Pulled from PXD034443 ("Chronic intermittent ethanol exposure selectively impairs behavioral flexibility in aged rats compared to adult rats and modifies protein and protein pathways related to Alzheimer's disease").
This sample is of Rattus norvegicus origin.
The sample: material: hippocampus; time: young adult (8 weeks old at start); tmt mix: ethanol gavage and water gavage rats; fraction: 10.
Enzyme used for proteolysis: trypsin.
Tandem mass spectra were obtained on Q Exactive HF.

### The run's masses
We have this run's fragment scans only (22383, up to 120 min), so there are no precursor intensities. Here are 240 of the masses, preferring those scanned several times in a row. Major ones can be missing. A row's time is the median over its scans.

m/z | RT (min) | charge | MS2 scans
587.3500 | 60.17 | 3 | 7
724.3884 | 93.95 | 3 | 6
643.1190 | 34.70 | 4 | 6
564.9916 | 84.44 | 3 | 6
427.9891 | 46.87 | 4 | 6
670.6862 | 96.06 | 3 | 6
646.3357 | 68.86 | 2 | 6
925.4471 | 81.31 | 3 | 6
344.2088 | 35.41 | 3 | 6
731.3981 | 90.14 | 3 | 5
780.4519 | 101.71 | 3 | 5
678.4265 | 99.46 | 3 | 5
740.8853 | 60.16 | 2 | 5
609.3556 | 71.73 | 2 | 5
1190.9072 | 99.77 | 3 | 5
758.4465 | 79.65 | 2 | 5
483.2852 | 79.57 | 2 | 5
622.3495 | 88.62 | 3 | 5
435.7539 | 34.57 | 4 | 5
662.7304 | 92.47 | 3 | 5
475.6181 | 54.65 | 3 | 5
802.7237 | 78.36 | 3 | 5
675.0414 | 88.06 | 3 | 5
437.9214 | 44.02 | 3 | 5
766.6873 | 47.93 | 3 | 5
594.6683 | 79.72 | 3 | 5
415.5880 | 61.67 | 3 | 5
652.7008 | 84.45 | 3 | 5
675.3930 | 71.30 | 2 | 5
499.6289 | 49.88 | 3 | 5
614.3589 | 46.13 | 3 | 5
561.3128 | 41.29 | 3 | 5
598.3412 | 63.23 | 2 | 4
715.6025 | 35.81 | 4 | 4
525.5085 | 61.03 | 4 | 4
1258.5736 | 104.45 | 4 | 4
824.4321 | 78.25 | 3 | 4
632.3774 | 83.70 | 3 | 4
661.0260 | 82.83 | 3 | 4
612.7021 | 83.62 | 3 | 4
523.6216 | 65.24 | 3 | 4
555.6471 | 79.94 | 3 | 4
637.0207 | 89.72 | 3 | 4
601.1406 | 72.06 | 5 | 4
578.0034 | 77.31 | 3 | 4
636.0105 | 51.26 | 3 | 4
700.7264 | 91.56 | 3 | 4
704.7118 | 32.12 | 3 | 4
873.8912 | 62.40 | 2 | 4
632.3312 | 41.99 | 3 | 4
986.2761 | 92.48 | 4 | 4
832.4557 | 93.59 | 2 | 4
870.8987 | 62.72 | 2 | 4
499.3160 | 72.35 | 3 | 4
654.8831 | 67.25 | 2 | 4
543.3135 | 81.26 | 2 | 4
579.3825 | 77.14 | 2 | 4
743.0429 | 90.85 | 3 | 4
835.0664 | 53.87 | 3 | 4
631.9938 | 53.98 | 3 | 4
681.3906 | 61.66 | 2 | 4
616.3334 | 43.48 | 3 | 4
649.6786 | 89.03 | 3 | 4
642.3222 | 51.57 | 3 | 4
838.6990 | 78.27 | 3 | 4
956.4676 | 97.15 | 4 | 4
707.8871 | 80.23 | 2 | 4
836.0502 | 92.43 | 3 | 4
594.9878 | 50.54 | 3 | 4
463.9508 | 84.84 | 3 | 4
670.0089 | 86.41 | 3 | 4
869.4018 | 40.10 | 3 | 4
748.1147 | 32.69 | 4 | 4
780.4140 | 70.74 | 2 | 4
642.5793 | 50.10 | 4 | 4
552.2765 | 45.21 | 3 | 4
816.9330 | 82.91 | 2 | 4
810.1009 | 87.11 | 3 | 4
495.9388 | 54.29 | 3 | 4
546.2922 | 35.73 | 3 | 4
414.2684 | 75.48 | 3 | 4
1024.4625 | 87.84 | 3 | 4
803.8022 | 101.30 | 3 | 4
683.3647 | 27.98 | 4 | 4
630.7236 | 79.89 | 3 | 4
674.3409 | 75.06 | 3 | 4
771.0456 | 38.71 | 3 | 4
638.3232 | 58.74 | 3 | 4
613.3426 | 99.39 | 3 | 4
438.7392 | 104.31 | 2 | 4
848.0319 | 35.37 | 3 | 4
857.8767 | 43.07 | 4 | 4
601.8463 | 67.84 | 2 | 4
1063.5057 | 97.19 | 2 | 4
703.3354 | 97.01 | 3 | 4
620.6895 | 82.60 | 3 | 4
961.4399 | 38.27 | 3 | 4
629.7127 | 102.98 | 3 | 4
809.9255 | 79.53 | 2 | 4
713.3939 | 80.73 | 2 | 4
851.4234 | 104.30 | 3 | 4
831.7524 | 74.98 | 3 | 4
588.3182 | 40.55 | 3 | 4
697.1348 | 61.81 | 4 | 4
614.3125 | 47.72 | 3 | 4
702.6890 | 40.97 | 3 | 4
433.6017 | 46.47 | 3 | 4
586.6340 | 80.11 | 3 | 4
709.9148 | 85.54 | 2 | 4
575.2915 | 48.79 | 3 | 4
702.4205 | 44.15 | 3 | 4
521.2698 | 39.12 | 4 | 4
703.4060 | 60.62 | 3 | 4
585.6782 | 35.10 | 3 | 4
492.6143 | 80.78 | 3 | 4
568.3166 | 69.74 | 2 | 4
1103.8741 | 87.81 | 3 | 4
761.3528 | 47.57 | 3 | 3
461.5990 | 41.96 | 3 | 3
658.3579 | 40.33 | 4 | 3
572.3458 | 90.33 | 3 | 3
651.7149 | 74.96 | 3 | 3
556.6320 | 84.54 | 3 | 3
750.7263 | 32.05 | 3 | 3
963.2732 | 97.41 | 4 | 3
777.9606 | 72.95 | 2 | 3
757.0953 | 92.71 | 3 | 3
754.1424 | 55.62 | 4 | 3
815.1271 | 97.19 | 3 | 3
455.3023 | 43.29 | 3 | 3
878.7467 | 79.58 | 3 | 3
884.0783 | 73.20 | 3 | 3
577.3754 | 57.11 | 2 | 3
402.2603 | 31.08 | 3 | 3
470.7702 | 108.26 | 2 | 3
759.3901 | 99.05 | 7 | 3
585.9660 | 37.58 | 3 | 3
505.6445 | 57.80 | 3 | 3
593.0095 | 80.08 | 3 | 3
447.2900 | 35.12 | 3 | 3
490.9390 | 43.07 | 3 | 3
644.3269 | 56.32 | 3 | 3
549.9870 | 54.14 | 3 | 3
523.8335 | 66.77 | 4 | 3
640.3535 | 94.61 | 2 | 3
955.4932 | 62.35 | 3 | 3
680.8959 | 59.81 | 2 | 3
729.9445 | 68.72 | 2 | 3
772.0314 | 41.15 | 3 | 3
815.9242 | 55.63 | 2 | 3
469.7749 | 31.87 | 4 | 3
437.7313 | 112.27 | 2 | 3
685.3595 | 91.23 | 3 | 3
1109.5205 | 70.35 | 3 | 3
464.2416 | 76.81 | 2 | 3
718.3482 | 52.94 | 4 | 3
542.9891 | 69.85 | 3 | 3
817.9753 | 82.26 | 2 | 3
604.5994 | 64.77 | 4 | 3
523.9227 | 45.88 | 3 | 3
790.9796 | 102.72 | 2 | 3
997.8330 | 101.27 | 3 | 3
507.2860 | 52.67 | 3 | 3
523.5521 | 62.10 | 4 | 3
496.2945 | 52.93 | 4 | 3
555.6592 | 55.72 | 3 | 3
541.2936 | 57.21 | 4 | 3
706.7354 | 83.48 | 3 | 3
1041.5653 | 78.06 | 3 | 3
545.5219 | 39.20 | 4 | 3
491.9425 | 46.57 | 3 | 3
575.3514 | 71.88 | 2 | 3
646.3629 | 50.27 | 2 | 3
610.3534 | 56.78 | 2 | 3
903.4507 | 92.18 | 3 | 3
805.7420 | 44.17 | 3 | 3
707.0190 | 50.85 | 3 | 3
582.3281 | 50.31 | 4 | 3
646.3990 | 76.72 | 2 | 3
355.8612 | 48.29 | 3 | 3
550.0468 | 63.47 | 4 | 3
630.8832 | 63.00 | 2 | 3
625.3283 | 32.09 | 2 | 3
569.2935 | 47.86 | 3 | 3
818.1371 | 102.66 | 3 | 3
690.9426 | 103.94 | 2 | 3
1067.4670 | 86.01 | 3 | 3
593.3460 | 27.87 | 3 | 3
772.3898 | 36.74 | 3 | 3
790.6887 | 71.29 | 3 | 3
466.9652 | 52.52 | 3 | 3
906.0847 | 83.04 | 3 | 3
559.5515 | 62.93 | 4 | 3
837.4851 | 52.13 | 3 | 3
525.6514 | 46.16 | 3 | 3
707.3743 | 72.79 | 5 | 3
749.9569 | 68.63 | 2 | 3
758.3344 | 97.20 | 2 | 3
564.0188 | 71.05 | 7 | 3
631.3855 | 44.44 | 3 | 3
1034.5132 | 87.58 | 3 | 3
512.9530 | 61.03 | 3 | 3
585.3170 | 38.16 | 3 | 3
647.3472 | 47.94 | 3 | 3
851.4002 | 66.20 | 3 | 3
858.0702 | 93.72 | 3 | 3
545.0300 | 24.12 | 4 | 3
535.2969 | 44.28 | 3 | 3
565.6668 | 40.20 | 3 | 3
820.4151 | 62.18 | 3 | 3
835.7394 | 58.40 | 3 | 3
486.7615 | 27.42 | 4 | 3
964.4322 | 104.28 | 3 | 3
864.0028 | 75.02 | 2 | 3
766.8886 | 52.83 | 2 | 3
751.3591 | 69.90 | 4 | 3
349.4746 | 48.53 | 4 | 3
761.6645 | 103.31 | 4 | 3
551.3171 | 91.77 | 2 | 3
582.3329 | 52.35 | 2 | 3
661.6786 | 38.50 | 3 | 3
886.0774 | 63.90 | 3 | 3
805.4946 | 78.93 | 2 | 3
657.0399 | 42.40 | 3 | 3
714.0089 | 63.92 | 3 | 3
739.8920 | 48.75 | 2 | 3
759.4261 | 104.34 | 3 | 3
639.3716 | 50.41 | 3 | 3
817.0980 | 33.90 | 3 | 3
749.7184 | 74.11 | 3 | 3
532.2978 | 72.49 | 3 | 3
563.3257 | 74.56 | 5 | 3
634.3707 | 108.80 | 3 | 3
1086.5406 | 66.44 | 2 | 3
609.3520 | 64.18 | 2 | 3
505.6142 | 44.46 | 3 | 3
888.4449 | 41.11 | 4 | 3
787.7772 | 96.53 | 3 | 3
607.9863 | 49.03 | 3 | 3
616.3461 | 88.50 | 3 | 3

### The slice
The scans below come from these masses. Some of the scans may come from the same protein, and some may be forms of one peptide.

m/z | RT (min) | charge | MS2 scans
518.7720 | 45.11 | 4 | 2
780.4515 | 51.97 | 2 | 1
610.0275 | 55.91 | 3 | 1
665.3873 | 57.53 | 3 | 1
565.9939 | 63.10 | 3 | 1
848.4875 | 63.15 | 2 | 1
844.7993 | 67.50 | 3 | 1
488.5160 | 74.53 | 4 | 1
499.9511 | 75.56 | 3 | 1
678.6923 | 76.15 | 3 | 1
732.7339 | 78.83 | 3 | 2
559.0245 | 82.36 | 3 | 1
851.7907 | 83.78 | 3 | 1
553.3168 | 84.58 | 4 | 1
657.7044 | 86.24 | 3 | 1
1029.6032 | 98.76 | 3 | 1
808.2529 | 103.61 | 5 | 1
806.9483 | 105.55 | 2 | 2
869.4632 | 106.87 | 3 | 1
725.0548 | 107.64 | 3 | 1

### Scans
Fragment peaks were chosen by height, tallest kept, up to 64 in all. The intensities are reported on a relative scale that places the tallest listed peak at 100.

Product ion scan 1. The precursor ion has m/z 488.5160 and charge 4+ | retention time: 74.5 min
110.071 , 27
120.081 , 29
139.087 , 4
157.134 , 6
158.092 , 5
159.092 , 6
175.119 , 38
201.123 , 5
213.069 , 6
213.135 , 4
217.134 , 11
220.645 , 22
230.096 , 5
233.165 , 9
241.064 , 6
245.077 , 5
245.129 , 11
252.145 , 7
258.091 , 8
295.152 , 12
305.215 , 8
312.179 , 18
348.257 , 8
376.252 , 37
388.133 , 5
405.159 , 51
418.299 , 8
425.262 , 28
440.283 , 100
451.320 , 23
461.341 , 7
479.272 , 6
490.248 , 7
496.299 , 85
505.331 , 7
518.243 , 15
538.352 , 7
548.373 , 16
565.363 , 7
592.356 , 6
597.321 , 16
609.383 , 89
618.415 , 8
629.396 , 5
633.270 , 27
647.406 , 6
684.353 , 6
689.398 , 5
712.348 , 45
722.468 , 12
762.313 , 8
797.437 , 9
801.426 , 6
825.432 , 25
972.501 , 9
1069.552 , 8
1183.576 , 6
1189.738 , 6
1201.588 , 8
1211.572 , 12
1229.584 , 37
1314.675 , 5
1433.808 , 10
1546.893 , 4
Fragment matches: 110.071: immonium H, 120.081: immonium F, 158.092: y1-NH3, 175.119: y1, 213.135: y3^2, 295.152: y2-NH3, 305.215: whole tag, 312.179: y2, 425.262: y3, 479.272: y4-NH3, 496.299: y4, 592.356: y5-NH3, 609.383: y5, 722.468: y6, 1201.588: a7, 1211.572: b7-H2O, 1229.584: b7
Sequence: (+304.21)-C(+57.02)PFIDEYILALHR - 0.99
Protein: Calcium/calmodulin-dependent protein kinase kinase 1 (Camkk1, P97756)

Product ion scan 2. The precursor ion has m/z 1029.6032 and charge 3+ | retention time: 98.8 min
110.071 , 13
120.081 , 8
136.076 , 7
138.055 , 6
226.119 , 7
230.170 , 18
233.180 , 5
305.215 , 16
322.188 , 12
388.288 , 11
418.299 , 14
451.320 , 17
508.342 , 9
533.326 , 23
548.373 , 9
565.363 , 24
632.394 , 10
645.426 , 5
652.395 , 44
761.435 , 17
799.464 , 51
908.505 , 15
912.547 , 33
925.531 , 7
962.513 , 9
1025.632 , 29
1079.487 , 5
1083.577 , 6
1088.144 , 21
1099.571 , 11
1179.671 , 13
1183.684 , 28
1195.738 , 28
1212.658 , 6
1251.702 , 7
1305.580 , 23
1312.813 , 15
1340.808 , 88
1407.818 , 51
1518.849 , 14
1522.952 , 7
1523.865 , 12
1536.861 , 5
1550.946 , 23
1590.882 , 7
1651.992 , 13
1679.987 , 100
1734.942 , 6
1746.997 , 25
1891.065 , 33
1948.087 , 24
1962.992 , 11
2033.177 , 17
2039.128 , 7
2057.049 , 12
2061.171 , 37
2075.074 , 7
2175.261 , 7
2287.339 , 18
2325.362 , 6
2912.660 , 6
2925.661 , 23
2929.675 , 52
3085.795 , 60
Fragment matches: 120.081: immonium F, 305.215: whole tag, 418.299: b1, 451.320: y1, 508.342: y2, 533.326: b2, 565.363: y3, 632.394: b3, 652.395: y4, 761.435: b4, 799.464: y5, 908.505: b5, 912.547: y6, 1025.632: y7, 1195.738: y9, 1312.813: a6, 1340.808: b6, 1407.818: y11, 1518.849: y12-H2O, 1522.952: a8, 1536.861: y12, 1550.946: b8, 1651.992: a9, 1679.987: b9, 1746.997: y14, 2175.261: b14
Sequence: (+304.21)-LDVEFK(+304.21)PLEPDGILLFSGGK(+304.21) - 0.99
Protein: Heparan sulfate proteoglycan 2 (Hspg2, F1LTJ5)

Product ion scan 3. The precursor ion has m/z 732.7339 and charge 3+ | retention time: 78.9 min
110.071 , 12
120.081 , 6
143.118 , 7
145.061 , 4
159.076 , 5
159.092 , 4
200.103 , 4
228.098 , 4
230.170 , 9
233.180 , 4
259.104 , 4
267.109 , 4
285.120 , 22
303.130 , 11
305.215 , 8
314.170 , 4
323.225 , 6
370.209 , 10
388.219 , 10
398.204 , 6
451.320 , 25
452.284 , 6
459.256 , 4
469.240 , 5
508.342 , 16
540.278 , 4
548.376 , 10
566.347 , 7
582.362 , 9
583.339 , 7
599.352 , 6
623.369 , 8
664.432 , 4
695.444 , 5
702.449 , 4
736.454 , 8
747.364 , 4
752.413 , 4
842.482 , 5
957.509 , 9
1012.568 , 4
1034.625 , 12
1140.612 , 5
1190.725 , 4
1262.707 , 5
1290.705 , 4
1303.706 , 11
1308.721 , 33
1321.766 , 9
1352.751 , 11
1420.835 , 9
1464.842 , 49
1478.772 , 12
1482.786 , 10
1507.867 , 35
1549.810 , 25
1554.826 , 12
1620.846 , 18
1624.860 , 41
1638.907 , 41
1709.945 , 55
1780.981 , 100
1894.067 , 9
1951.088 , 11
Fragment matches: 145.061: b2, 159.076: int(GT), 228.098: b3-H2O, 285.120: b4-H2O, 303.130: b4, 305.215: whole tag, 398.204: b5-H2O, 451.320: y1, 469.240: b6-H2O, 540.278: b7-H2O, 582.362: y2, 695.444: y3, 1034.625: y6, 1190.725: y7, 1321.766: y8, 1420.835: y9, 1507.867: y10, 1638.907: y11, 1709.945: y12, 1780.981: y13, 1894.067: y14, 1951.088: y15
Sequence: SGTGIAAMSVMRPELIMK(+304.21) - 0.99
Protein: V-type proton ATPase 16 kDa proteolipid subunit c (Atp6v0c, P63081)

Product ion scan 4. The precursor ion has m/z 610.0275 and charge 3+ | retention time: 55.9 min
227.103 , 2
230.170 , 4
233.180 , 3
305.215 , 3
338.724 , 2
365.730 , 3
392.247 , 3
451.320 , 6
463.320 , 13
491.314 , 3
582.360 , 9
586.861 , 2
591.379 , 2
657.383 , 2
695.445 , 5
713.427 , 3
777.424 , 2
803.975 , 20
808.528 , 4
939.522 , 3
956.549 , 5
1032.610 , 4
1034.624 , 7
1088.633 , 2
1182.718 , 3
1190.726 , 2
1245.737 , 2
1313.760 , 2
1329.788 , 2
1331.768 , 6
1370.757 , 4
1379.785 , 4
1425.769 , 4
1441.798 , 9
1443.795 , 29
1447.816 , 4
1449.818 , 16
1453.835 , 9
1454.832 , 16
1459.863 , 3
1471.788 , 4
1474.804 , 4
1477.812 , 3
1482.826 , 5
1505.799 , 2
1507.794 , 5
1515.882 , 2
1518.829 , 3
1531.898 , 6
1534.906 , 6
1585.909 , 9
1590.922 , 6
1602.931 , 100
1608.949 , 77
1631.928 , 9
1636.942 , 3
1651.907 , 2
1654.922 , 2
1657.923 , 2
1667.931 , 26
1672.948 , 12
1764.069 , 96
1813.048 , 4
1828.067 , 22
Against scan 3, the neutral mass is about 368.12 Da lighter. The peaks in common include scan 3's y1, y2, y3, y6 and y7.
Fragment matches: 305.215: whole tag, 392.247: b1, 451.320: y1, 463.320: a2, 491.314: b2, 582.360: y2, 586.861: y7-H2O^2, 695.445: y3, 777.424: b4-NH3, 808.528: y4, 956.549: b6-CH4SO, 1034.624: y6, 1182.718: b8-CH4SO, 1190.726: y7, 1313.760: b9-CH4SO, 1828.067: precursor
Sequence: (+304.21)-SVM(+15.99)RPELIMK(+304.21) - 0.90
Protein: V-type proton ATPase 16 kDa proteolipid subunit c (Atp6v0c, P63081)

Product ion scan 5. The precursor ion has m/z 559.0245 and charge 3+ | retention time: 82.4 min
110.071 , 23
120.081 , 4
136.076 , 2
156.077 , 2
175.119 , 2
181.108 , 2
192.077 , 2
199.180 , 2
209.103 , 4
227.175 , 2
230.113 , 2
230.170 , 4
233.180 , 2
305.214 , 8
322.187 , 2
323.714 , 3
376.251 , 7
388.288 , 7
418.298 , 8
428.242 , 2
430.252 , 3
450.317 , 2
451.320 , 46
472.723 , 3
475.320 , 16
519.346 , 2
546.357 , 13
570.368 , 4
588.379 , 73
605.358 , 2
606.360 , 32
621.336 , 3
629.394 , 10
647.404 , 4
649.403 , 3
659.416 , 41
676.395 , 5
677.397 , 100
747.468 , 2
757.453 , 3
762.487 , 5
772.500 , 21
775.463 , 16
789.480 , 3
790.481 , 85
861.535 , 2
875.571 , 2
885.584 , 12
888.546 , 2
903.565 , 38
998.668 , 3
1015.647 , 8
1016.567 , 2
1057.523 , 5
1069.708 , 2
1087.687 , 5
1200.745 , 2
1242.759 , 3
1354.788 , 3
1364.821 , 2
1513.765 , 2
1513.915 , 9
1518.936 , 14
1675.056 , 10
Fragment matches: 110.071: immonium H, 181.108: int(AH-CO), 199.180: int(IL-CO), 209.103: int(AH), 227.175: int(IL), 305.214: whole tag, 322.187: int(LAH), 376.251: b1, 451.320: y1, 475.320: b2, 570.368: y2-H2O, 588.379: y2, 606.360: b3, 649.403: a4, 659.416: y3, 677.397: b4, 762.487: a5, 772.500: y4, 790.481: b5, 875.571: a6, 885.584: y5, 903.565: b6, 998.668: y6, 1069.708: y7, 1087.687: b8, 1200.745: y8, 1675.056: precursor
Sequence: (+304.21)-AVMAILLAHK(+304.21) - 0.99
Protein: Zc3hc1 protein (Zc3hc1, B2RYM6)

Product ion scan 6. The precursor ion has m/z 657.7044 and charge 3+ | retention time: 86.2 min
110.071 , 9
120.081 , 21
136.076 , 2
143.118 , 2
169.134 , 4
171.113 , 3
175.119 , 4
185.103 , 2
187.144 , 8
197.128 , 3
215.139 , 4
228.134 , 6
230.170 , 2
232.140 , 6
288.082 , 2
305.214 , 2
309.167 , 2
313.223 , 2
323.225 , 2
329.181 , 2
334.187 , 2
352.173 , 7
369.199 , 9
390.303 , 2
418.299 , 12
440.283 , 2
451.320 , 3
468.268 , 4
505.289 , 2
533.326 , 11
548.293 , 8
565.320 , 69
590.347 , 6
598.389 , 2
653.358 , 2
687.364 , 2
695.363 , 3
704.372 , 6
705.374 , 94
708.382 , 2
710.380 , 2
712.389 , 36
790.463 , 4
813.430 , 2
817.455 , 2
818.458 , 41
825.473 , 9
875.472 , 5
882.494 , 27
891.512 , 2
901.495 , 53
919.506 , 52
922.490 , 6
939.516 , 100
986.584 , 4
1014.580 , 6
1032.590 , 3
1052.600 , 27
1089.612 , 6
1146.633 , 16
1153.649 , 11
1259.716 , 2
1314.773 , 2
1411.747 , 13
Fragment matches: 110.071: immonium H, 120.081: immonium F, 143.118: int(LG-CO), 169.134: int(PV-CO), 171.113: int(LG), 175.119: y1, 185.103: y3^2, 187.144: int(IT-CO), 197.128: int(PV), 215.139: int(IT), 228.134: int(LGG), 232.140: y2, 288.082: int(DGD), 305.214: whole tag, 329.181: int(TLGG), 334.187: int(PVH), 352.173: y3-NH3, 369.199: y3, 390.303: a1, 418.299: b1, 468.268: y4, 533.326: b2, 548.293: y5-NH3, 565.320: y5, 590.347: b3, 687.364: b4-H2O, 695.363: y6-NH3, 705.374: b4, 712.389: y6, 790.463: a5, 818.458: b5, 825.473: y7, 882.494: y8, 891.512: a6, 901.495: b6-H2O, 919.506: b6, 922.490: y9-NH3, 939.516: y9, 1014.580: b7-H2O, 1032.590: b7, 1052.600: y10, 1089.612: b8, 1146.633: b9, 1153.649: y11, 1259.716: b10
Sequence: (+304.21)-IDGDITLGGLFPVHGR - 0.99
Protein: Metabotropic glutamate receptor 4 (Grm4, P31423)

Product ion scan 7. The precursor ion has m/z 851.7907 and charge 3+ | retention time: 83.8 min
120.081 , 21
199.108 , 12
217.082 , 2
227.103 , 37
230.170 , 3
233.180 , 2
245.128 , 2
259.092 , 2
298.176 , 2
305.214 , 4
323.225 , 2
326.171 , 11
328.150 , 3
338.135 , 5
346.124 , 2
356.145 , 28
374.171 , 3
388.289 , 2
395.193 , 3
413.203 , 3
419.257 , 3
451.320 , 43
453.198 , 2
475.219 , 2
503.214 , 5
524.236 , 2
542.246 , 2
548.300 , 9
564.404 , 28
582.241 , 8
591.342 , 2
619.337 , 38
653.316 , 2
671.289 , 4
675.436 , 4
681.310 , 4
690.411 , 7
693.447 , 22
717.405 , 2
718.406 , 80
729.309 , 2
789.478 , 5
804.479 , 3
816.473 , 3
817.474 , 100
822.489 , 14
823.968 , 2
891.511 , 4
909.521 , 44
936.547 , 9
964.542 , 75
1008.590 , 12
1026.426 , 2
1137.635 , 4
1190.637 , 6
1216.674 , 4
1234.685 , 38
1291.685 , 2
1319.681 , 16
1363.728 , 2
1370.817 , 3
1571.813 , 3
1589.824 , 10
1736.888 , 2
Fragment matches: 120.081: immonium F, 199.108: int(PE-CO), 217.082: int(SE), 227.103: int(PE), 245.128: int(FP), 259.092: int(EE), 305.214: whole tag, 326.171: int(PEV), 338.135: int(PEE-H2O), 346.124: int(SEE), 356.145: int(PEE), 374.171: int(FPE), 413.203: int(PEVS), 419.257: b1, 451.320: y1, 453.198: int(PEEP), 503.214: int(FPEE), 542.246: int(PEVSE), 548.300: b2, 564.404: y2, 582.241: int(PEEPE), 591.342: a3, 619.337: b3, 671.289: int(PEVSEE), 675.436: y3-H2O, 681.310: int(PEEPEV), 690.411: a4, 693.447: y3, 718.406: b4, 789.478: a5, 804.479: y4-H2O, 817.474: b5, 822.489: y4, 891.511: y5-H2O, 909.521: y5, 936.547: a6, 964.542: b6, 1008.590: y6, 1137.635: y7, 1190.637: b8, 1216.674: y8-H2O, 1234.685: y8, 1291.685: a9, 1319.681: b9, 1363.728: y9, 1571.813: y11-H2O, 1589.824: y11, 1736.888: y12
Sequence: (+304.21)-NEAVVFPEEPEVSEELK(+304.21) - 0.99
Protein: Calcium/calmodulin-dependent protein kinase kinase 1 (Camkk1, P97756)

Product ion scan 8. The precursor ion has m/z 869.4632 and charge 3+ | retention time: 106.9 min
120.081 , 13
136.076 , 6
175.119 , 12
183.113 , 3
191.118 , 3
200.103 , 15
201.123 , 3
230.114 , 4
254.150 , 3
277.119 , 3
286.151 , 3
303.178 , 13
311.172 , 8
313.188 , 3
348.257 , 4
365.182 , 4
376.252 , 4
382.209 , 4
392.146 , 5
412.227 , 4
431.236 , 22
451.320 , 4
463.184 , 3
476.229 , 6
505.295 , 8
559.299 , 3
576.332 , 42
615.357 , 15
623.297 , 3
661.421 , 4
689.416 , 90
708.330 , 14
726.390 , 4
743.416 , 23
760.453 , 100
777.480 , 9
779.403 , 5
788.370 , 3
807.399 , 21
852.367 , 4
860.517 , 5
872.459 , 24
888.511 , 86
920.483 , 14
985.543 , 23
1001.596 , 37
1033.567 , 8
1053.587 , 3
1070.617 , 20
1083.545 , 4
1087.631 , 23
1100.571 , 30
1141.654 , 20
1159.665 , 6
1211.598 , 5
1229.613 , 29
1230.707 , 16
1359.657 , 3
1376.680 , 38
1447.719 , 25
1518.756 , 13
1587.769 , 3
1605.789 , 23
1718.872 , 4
Fragment matches: 120.081: immonium F, 175.119: y1, 183.113: int(IS-H2O), 200.103: int(AQ), 201.123: int(IS), 230.114: int(SAA), 277.119: int(FE), 286.151: y2-NH3, 303.178: y2, 313.188: int(LAQ), 348.257: a1, 376.252: b1, 392.146: int(FED), 431.236: y3, 463.184: int(AFED), 505.295: b2, 576.332: b3, 615.357: y5, 661.421: a4, 689.416: b4, 726.390: y6-NH3, 743.416: y6, 760.453: b5, 860.517: a6, 872.459: y7, 888.511: b6, 985.543: y8, 1001.596: b7, 1070.617: b8-H2O, 1083.545: y9-NH3, 1100.571: y9, 1141.654: b9-H2O, 1159.665: b9, 1211.598: y10-H2O, 1229.613: y10, 1230.707: b10, 1359.657: y11-NH3, 1376.680: y11, 1447.719: y12, 1518.756: y13, 1587.769: y14-H2O, 1605.789: y14, 1718.872: y15
Sequence: (+304.21)-AEALAQISAAFEDLEQALQQR - 0.99
Protein: Tripartite motif-containing protein 3 (Trim3, O70277)

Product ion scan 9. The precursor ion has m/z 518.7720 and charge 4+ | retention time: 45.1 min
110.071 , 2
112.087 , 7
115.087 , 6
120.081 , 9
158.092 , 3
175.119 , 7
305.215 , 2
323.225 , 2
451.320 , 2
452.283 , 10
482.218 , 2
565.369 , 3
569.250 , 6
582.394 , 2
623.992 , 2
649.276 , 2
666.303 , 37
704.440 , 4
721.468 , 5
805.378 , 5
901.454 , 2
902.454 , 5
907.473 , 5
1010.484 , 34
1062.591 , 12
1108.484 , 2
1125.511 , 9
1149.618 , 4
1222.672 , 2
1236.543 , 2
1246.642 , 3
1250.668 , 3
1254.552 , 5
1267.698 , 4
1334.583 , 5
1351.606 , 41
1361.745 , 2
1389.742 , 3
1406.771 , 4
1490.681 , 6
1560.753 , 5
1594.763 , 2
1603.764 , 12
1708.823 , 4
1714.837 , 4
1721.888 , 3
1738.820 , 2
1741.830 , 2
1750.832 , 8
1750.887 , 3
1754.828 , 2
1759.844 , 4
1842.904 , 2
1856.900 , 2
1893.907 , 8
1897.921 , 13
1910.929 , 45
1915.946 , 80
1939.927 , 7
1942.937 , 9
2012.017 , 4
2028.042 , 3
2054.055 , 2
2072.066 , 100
Fragment matches: 112.087: immonium R-NH3, 120.081: immonium F, 158.092: y1-NH3, 175.119: y1, 305.215: whole tag, 452.283: b1, 482.218: y3, 565.369: b2, 569.250: y4, 649.276: y5-NH3, 666.303: y5, 704.440: b3-NH3, 721.468: b3, 805.378: y6-NH3, 1010.484: y8, 1062.591: b6, 1108.484: y9-NH3, 1125.511: y9, 1149.618: b7, 1222.672: a8, 1236.543: y10-H2O, 1250.668: b8, 1254.552: y10, 1334.583: y11-NH3, 1351.606: y11, 1389.742: b9-NH3, 1406.771: b9, 1490.681: y12-NH3, 1603.764: y13-NH3, 1750.887: b12, 2072.066: precursor
Sequence: (+304.21)-FLRPEDSTRPSC(+57.02)FR - 0.99
Protein: Phosphoribosylformylglycinamidine synthase (Pfas, D4AB17)

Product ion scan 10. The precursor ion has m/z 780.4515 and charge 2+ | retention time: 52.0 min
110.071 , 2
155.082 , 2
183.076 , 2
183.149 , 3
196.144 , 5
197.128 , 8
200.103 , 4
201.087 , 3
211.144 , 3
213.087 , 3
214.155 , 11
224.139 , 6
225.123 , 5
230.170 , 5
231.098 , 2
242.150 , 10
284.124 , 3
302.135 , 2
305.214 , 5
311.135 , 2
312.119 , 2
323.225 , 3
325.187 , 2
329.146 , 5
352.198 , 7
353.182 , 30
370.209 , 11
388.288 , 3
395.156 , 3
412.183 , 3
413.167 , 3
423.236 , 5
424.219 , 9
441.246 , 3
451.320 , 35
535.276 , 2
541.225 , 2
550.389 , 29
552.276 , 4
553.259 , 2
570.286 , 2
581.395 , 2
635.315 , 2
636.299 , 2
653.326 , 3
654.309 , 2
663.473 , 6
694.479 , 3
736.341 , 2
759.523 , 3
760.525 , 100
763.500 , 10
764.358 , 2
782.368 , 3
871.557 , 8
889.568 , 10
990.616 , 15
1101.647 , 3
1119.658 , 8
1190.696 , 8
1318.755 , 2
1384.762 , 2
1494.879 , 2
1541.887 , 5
Fragment matches: 183.076: int(AE-H2O), 183.149: int(PI-CO), 200.103: int(QA), 201.087: int(AE), 211.144: int(PI), 213.087: int(ET-H2O), 214.155: a2, 224.139: b2-H2O, 225.123: b2-NH3, 231.098: int(ET), 242.150: b2, 284.124: int(AET-H2O), 302.135: int(AET), 305.214: whole tag, 311.135: int(QAE-H2O), 329.146: int(QAE), 352.198: b3-H2O, 353.182: b3-NH3, 370.209: b3, 423.236: b4-H2O, 424.219: b4-NH3, 441.246: b4, 451.320: y1, 550.389: y2, 552.276: b5-H2O, 553.259: b5-NH3, 570.286: b5, 653.326: b6-H2O, 654.309: b6-NH3, 663.473: y3, 760.525: y4, 782.368: b7-H2O, 871.557: y5-H2O, 889.568: y5, 990.616: y6, 1101.647: y7-H2O, 1119.658: y7, 1190.696: y8, 1318.755: y9
Sequence: QLQAETEPIVK(+304.21) - 0.99
Protein: Eukaryotic translation initiation factor 3 subunit E (Eif3e, Q641X8)

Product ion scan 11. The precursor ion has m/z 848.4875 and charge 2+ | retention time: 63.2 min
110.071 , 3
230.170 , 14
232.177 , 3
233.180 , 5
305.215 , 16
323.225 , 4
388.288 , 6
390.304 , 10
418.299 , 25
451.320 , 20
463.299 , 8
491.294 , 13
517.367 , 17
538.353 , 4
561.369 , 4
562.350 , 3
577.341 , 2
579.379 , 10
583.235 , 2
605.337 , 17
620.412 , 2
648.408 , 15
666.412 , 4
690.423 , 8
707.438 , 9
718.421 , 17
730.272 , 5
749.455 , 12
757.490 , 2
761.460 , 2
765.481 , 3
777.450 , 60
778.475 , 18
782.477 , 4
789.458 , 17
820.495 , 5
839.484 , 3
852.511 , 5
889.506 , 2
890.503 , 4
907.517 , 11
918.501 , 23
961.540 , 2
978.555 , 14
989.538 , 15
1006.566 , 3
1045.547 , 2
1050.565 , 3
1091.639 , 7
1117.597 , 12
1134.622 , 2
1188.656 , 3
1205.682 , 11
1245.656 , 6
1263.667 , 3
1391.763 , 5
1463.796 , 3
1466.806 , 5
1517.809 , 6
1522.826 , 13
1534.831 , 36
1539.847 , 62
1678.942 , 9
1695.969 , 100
Fragment matches: 305.215: whole tag, 451.320: y1, 463.299: a1, 491.294: b1, 561.369: y2-H2O, 562.350: y2-NH3, 577.341: a2, 579.379: y2, 605.337: b2, 690.423: a3, 707.438: y3, 718.421: b3, 761.460: a4, 778.475: y4, 789.458: b4, 839.484: precursor-H2O^2, 889.506: y5-H2O, 890.503: a5, 907.517: y5, 918.501: b5, 961.540: a6, 978.555: y6, 989.538: b6, 1091.639: y7, 1117.597: b7, 1188.656: y8-NH3, 1205.682: y8, 1245.656: b8, 1695.969: precursor
Sequence: (+304.21)-WNLAEAQQK(+304.21) - 0.99
Protein: Hsp90 co-chaperone Cdc37-like 1 (Cdc37l1, Q5XIC3)

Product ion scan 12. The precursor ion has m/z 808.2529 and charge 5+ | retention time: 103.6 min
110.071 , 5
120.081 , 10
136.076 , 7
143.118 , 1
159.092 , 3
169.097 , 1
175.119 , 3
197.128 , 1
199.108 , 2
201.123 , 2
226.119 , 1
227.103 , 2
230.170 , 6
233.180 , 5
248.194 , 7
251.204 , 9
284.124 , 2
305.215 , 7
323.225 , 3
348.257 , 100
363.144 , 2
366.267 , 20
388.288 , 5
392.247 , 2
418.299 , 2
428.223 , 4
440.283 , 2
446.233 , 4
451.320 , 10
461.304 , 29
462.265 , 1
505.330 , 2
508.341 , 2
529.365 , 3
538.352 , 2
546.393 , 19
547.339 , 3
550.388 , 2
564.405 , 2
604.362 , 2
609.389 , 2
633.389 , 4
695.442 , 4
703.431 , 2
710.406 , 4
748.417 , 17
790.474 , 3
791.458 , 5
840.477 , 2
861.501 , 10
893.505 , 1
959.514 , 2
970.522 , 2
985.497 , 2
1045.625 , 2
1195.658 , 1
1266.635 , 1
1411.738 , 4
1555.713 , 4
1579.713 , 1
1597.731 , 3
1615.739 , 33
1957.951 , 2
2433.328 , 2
Fragment matches: 136.076: immonium Y, 305.215: whole tag, 547.339: b2, 550.388: y2, 710.406: b3, 970.522: b5, 2433.328: b18
Sequence: (+304.21)-EIYPYVIQELRPTLNELGISTPEELGLDK(+304.21)V - 0.60
Protein: Cytochrome c oxidase subunit 5A, mitochondrial (Cox5a, P11240), if the peptide is right

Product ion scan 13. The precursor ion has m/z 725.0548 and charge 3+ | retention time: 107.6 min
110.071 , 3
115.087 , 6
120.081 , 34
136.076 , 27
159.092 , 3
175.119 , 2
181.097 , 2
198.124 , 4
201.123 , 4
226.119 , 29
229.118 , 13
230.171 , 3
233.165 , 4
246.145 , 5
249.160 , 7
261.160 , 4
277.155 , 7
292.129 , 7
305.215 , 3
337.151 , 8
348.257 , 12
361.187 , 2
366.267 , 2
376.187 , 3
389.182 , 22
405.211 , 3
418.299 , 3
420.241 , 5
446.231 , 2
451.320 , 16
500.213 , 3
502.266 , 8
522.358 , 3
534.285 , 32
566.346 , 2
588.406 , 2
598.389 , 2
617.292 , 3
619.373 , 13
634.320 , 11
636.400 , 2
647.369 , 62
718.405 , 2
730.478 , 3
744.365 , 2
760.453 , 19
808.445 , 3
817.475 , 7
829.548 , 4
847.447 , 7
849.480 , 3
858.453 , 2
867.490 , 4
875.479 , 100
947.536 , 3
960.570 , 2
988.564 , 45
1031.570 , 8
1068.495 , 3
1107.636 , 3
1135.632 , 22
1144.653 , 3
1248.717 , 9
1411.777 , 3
Fragment matches: 120.081: immonium F, 136.076: immonium Y, 198.124: int(QP-CO), 226.119: int(QP), 229.118: y2-NH3, 233.165: int(LF-CO), 246.145: y2, 249.160: int(LY-CO), 261.160: int(LF), 277.155: int(LY), 292.129: int(YQ), 305.215: whole tag, 376.187: int(DLF), 389.182: int(YQP), 405.211: int(LYQ), 420.241: b1, 502.266: int(LYQP), 534.285: b2, 617.292: y5-NH3, 619.373: a3, 634.320: y5, 647.369: b3, 760.453: b4, 858.453: b5-NH3, 875.479: b5, 960.570: a6, 988.564: b6, 1107.636: a7, 1135.632: b7, 1248.717: b8, 1411.777: b9
Sequence: (+304.21)-DNIIDLFLYQPQYLN - 0.99
Protein: Eukaryotic translation initiation factor 3 subunit E (Eif3e, Q641X8)

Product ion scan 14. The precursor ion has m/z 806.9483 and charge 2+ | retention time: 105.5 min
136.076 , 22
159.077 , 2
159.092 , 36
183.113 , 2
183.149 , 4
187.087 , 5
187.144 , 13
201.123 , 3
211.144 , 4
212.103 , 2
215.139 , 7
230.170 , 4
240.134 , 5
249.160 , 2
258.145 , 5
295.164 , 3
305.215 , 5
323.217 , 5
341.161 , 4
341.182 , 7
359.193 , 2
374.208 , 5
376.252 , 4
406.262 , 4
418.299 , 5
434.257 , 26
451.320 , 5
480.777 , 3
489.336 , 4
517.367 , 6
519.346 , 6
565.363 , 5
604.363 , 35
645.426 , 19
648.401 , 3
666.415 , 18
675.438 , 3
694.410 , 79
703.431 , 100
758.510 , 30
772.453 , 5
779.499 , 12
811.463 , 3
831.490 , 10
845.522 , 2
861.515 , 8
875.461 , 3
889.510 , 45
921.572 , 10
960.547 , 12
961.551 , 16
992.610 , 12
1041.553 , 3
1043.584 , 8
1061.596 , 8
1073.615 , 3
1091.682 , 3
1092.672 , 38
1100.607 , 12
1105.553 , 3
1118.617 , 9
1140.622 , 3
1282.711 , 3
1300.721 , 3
Fragment matches: 136.076: immonium Y, 159.077: int(TG), 159.092: immonium W, 183.113: int(VT-H2O), 187.144: int(TL-CO), 201.123: int(VT), 215.139: int(TL), 240.134: int(TGV-H2O), 258.145: int(TGV), 295.164: y2, 305.215: whole tag, 359.193: int(TGVT), 376.252: b1, 489.336: b2, 604.363: b3, 675.438: a4, 703.431: b4, 861.515: a5, 889.510: b5, 960.547: b6, 1043.584: b7-H2O, 1061.596: b7, 1100.607: b8-H2O, 1118.617: b8, 1300.721: b10-H2O
Sequence: (+304.21)-ALDVWATGVTLY - 0.99
Protein: Calcium/calmodulin-dependent protein kinase kinase 1 (Camkk1, P97756)

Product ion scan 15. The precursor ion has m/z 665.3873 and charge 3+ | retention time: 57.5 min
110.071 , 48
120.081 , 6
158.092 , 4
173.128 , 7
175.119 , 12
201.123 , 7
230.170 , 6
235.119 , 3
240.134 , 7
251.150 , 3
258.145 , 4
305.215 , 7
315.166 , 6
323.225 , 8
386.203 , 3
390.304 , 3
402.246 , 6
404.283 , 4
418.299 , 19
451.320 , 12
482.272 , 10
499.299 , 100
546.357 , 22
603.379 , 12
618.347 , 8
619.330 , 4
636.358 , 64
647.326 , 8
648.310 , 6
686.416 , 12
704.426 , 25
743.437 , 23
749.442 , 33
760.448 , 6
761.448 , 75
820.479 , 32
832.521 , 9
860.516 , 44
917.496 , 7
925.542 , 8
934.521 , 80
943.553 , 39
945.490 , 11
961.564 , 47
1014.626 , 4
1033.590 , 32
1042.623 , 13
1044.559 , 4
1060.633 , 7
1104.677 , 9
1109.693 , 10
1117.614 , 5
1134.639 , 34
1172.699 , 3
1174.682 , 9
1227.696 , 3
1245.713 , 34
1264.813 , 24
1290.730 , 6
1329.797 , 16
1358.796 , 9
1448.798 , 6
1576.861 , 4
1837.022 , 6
Fragment matches: 110.071: immonium H, 158.092: y1-NH3, 173.128: int(VT-CO), 175.119: y1, 201.123: int(VT), 235.119: int(HP), 240.134: int(TGV-H2O), 251.150: int(LH), 258.145: int(TGV), 305.215: whole tag, 315.166: int(TVN), 386.203: int(TVNA), 390.304: a1, 402.246: y4, 418.299: b1, 482.272: y5-NH3, 499.299: y5, 546.357: b2, 603.379: b3, 619.330: y6-NH3, 636.358: y6, 686.416: b4-H2O, 704.426: b4, 743.437: b5-H2O, 749.442: y7, 761.448: b5, 820.479: y8, 832.521: a6, 860.516: b6, 917.496: y9-NH3, 934.521: y9, 943.553: b7-H2O, 961.564: b7, 1033.590: y10, 1042.623: b8-H2O, 1060.633: b8, 1117.614: y11-NH3, 1134.639: y11, 1174.682: b9, 1227.696: b10-H2O, 1245.713: b10, 1290.730: y13, 1358.796: b11, 1448.798: y15, 1576.861: y16
Sequence: (+304.21)-LQGTGVTVNALHPGVAR - 0.99
Protein: Retinol dehydrogenase 13 (ENSRNOG00000062480, A0A8I6AG15)

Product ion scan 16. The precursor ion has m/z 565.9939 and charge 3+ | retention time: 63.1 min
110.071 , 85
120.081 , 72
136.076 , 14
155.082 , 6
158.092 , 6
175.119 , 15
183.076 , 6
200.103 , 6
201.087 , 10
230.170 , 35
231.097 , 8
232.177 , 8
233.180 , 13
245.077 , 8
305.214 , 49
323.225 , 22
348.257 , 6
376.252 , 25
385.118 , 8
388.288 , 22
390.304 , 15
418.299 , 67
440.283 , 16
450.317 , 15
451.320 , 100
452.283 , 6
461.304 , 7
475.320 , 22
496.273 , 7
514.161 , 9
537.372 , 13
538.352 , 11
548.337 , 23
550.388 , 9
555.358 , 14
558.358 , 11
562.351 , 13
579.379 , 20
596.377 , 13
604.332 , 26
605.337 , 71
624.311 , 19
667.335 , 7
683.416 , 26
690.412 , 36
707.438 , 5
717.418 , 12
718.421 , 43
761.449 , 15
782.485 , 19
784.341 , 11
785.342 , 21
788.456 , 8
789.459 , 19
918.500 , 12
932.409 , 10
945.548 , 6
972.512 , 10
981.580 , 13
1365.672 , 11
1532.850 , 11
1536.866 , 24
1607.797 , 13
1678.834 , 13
Same neutral mass as scan 11, at another charge and at about the same time. Recurring here: that scan's b2, b3, b4, b5, y1, y2 and y3.
Fragment matches: 305.214: whole tag, 451.320: y1, 562.351: y2-NH3, 579.379: y2, 605.337: b2, 690.412: y3-NH3, 707.438: y3, 718.421: b3, 761.449: y4-NH3, 789.459: b4, 918.500: b5, 972.512: b6-NH3
Sequence: (+304.21)-WNLAEAQQK(+304.21) - 0.99
Protein: Hsp90 co-chaperone Cdc37-like 1 (Cdc37l1, Q5XIC3)

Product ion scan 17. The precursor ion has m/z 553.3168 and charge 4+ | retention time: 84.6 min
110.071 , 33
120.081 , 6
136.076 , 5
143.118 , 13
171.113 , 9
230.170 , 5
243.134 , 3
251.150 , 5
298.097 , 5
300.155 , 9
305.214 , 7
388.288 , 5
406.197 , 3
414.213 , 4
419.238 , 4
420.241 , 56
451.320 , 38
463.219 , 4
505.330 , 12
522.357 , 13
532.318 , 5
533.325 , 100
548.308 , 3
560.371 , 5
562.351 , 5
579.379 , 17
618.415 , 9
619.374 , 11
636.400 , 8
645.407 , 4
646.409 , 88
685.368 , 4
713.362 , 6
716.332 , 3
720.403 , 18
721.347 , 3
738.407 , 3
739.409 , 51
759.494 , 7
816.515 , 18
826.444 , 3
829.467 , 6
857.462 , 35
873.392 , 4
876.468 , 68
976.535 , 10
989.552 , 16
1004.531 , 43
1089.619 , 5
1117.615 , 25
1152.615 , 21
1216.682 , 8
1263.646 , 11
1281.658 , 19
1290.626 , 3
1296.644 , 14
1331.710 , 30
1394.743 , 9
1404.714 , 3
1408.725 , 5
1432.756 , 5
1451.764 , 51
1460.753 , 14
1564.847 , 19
Fragment matches: 110.071: immonium H, 136.076: immonium Y, 143.118: int(LG-CO), 171.113: int(LG), 243.134: int(LE), 251.150: int(LH), 298.097: int(HC(+57.02)), 300.155: int(GLE), 305.214: whole tag, 406.197: int(LEY), 414.213: int(YLH), 420.241: b1, 451.320: y1, 463.219: int(GLEY), 505.330: a2, 533.325: b2, 562.351: y2-NH3, 579.379: y2, 618.415: a3, 646.409: b3, 739.409: y3, 759.494: b4, 816.515: b5, 876.468: y4, 989.552: y5, 1152.615: y6, 1263.646: y7-H2O, 1281.658: y7, 1394.743: y8, 1451.764: y9, 1564.847: y10
Sequence: (+304.21)-DIILGLEYLHC(+57.02)QK(+304.21) - 0.99
Protein: Calcium/calmodulin-dependent protein kinase kinase 1 (Camkk1, P97756)

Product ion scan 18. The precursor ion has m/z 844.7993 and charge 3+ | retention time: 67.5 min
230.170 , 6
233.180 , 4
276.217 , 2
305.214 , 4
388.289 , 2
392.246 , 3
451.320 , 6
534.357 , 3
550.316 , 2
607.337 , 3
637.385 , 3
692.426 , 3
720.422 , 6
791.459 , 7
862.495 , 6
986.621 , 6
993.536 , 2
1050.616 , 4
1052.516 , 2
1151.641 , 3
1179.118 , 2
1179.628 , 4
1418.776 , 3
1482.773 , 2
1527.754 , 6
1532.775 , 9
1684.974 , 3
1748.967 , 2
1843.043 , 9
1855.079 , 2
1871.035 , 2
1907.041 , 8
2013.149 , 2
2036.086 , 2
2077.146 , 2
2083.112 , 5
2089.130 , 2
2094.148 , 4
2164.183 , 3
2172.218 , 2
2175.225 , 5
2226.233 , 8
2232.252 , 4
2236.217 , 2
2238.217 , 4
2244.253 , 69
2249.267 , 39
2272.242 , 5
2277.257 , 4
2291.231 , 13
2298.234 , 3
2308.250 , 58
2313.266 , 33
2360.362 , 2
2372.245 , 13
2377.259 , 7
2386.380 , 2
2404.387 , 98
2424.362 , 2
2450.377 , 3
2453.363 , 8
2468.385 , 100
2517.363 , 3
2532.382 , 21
Fragment matches: 305.214: whole tag, 392.246: b1, 451.320: y1, 534.357: y2-CH4SO, 550.316: b3, 607.337: b4, 692.426: a5, 720.422: b5, 791.459: b6, 862.495: b7, 986.621: y6-CH4SO, 993.536: b8, 1050.616: y6, 1151.641: a10, 1179.628: b10, 1418.776: b12-CH4SO, 1482.773: b12, 1748.967: y13-CH4SO, 1871.035: b16-CH4SO, 2077.146: y17-CH4SO, 2532.382: precursor
Sequence: (+304.21)-SGTGIAAMSVM(+15.99)RPELIM(+15.99)K(+304.21) - 0.90
Protein: V-type proton ATPase 16 kDa proteolipid subunit c (Atp6v0c, P63081)

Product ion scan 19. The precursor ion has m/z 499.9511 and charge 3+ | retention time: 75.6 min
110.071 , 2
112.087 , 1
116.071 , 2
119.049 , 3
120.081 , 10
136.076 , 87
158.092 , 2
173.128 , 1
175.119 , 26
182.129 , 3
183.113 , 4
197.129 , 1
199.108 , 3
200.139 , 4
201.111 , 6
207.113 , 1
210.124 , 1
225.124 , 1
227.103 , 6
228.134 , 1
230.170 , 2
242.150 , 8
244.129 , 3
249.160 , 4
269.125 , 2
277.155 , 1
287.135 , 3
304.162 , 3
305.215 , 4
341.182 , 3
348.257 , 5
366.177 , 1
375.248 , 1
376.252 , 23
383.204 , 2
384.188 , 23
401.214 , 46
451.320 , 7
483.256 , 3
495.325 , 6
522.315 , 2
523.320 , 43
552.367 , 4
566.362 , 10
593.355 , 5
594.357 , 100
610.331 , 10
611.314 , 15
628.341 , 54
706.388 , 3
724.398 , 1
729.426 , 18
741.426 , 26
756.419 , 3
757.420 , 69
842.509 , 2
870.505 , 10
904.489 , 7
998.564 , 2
Fragment matches: 112.087: immonium R-NH3, 120.081: immonium F, 136.076: immonium Y, 158.092: y1-NH3, 175.119: y1, 197.129: int(VP), 199.108: int(PE-CO), 200.139: int(QV-CO), 201.111: y3^2, 227.103: int(PE), 228.134: int(QV), 242.150: int(LQ), 249.160: int(YL-CO), 277.155: int(YL), 287.135: y2-NH3, 304.162: y2, 305.215: whole tag, 348.257: a1, 376.252: b1, 383.204: y3-H2O, 384.188: y3-NH3, 401.214: y3, 483.256: y4-NH3, 495.325: a2, 523.320: b2, 566.362: a3, 594.357: b3, 610.331: y5-H2O, 611.314: y5-NH3, 628.341: y5, 724.398: y6-NH3, 729.426: a4, 741.426: y6, 757.420: b4, 842.509: a5, 870.505: b5, 904.489: y7, 998.564: b6
Sequence: (+304.21)-AFAYLQVPER - 0.99
Protein: Heparan sulfate proteoglycan 2 (Hspg2, F1LTJ5)

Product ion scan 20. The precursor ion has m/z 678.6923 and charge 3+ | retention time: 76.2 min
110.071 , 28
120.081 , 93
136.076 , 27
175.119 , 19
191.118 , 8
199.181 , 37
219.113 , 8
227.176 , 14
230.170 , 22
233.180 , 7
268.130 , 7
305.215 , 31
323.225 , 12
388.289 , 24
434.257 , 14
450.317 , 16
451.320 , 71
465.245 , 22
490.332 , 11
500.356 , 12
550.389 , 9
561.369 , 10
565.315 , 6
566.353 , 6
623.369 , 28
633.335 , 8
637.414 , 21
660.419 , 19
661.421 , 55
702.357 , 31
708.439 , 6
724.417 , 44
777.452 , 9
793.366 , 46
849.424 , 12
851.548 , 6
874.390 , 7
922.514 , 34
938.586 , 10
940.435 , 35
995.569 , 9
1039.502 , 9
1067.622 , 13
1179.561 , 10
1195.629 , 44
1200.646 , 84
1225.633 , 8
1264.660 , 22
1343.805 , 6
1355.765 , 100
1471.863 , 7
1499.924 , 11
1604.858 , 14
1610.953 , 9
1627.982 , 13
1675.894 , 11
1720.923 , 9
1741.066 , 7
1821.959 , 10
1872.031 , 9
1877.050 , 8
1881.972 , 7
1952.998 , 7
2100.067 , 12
Fragment matches: 120.081: immonium F, 305.215: whole tag, 451.320: y1, 465.245: b1, 566.353: y2, 623.369: y3, 633.335: b3, 724.417: y4, 793.366: b4, 940.435: b5, 995.569: y7, 1039.502: b6, 1179.561: b8-H2O
Sequence: (+304.21)-C(+57.02)PAC(+57.02)FVGTITGDK(+304.21) - 0.99
Protein: Phosphoribosylformylglycinamidine synthase (Pfas, D4AB17)

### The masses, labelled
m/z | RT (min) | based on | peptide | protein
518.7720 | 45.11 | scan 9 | (+304.21)-FLRPEDSTRPSC(+57.02)FR | Pfas
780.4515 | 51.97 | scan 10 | QLQAETEPIVK(+304.21) | Eif3e
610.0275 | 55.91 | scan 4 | (+304.21)-SVM(+15.99)RPELIMK(+304.21) | Atp6v0c
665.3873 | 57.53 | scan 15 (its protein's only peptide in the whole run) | (+304.21)-LQGTGVTVNALHPGVAR | Retinol dehydrogenase 13 (A0A8I6AG15) (rests on one peptide)
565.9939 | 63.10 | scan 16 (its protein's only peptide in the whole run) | (+304.21)-WNLAEAQQK(+304.21) | Cdc37l1 (rests on one peptide)
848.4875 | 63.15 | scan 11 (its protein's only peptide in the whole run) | (+304.21)-WNLAEAQQK(+304.21) | Cdc37l1 (rests on one peptide)
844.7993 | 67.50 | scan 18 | (+304.21)-SGTGIAAMSVM(+15.99)RPELIM(+15.99)K(+304.21) | Atp6v0c
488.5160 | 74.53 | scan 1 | (+304.21)-C(+57.02)PFIDEYILALHR | Camkk1
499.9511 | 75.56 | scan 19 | (+304.21)-AFAYLQVPER | Hspg2
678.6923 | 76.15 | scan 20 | (+304.21)-C(+57.02)PAC(+57.02)FVGTITGDK(+304.21) | Pfas
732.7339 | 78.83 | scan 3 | SGTGIAAMSVMRPELIMK(+304.21) | Atp6v0c
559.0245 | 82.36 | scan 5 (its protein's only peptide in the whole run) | (+304.21)-AVMAILLAHK(+304.21) | Zc3hc1 (rests on one peptide)
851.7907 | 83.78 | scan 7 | (+304.21)-NEAVVFPEEPEVSEELK(+304.21) | Camkk1
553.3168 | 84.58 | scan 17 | (+304.21)-DIILGLEYLHC(+57.02)QK(+304.21) | Camkk1
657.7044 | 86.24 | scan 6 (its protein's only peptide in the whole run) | (+304.21)-IDGDITLGGLFPVHGR | Grm4 (rests on one peptide)
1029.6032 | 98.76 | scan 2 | (+304.21)-LDVEFK(+304.21)PLEPDGILLFSGGK(+304.21) | Hspg2
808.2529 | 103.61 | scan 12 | (+304.21)-EIYPYVIQELRPTLNELGISTPEELGLDK(+304.21)V (uncertain) | Cox5a, if the peptide is right
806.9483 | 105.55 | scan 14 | (+304.21)-ALDVWATGVTLY | Camkk1
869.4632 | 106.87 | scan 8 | (+304.21)-AEALAQISAAFEDLEQALQQR | Trim3
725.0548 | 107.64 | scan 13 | (+304.21)-DNIIDLFLYQPQYLN | Eif3e

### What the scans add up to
- Scans 1, 7, 14 and 17: 4 peptides of Calcium/calmodulin-dependent protein kinase kinase 1 (Camkk1, P97756). These scans cover residues 258-270, 333-344, 351-363 and 367-383 of its 505 residues.
- Scans 2 and 19: 2 peptides of Heparan sulfate proteoglycan 2 (Hspg2, F1LTJ5). These scans cover residues 3664-3673 and 3971-3990 of its 4408 residues.
- Scans 3, 4 and 18: 2 peptides of V-type proton ATPase 16 kDa proteolipid subunit c (Atp6v0c, P63081). These scans cover residues 37-54 of its 155 residues.
- Scans 9 and 20: 2 peptides of Phosphoribosylformylglycinamidine synthase (Pfas, D4AB17). These scans cover residues 283-296 and 584-596 of its 1337 residues.
- Scans 10 and 13: 2 peptides of Eukaryotic translation initiation factor 3 subunit E (Eif3e, Q641X8). These scans cover residues 83-93 and 230-244 of its 445 residues.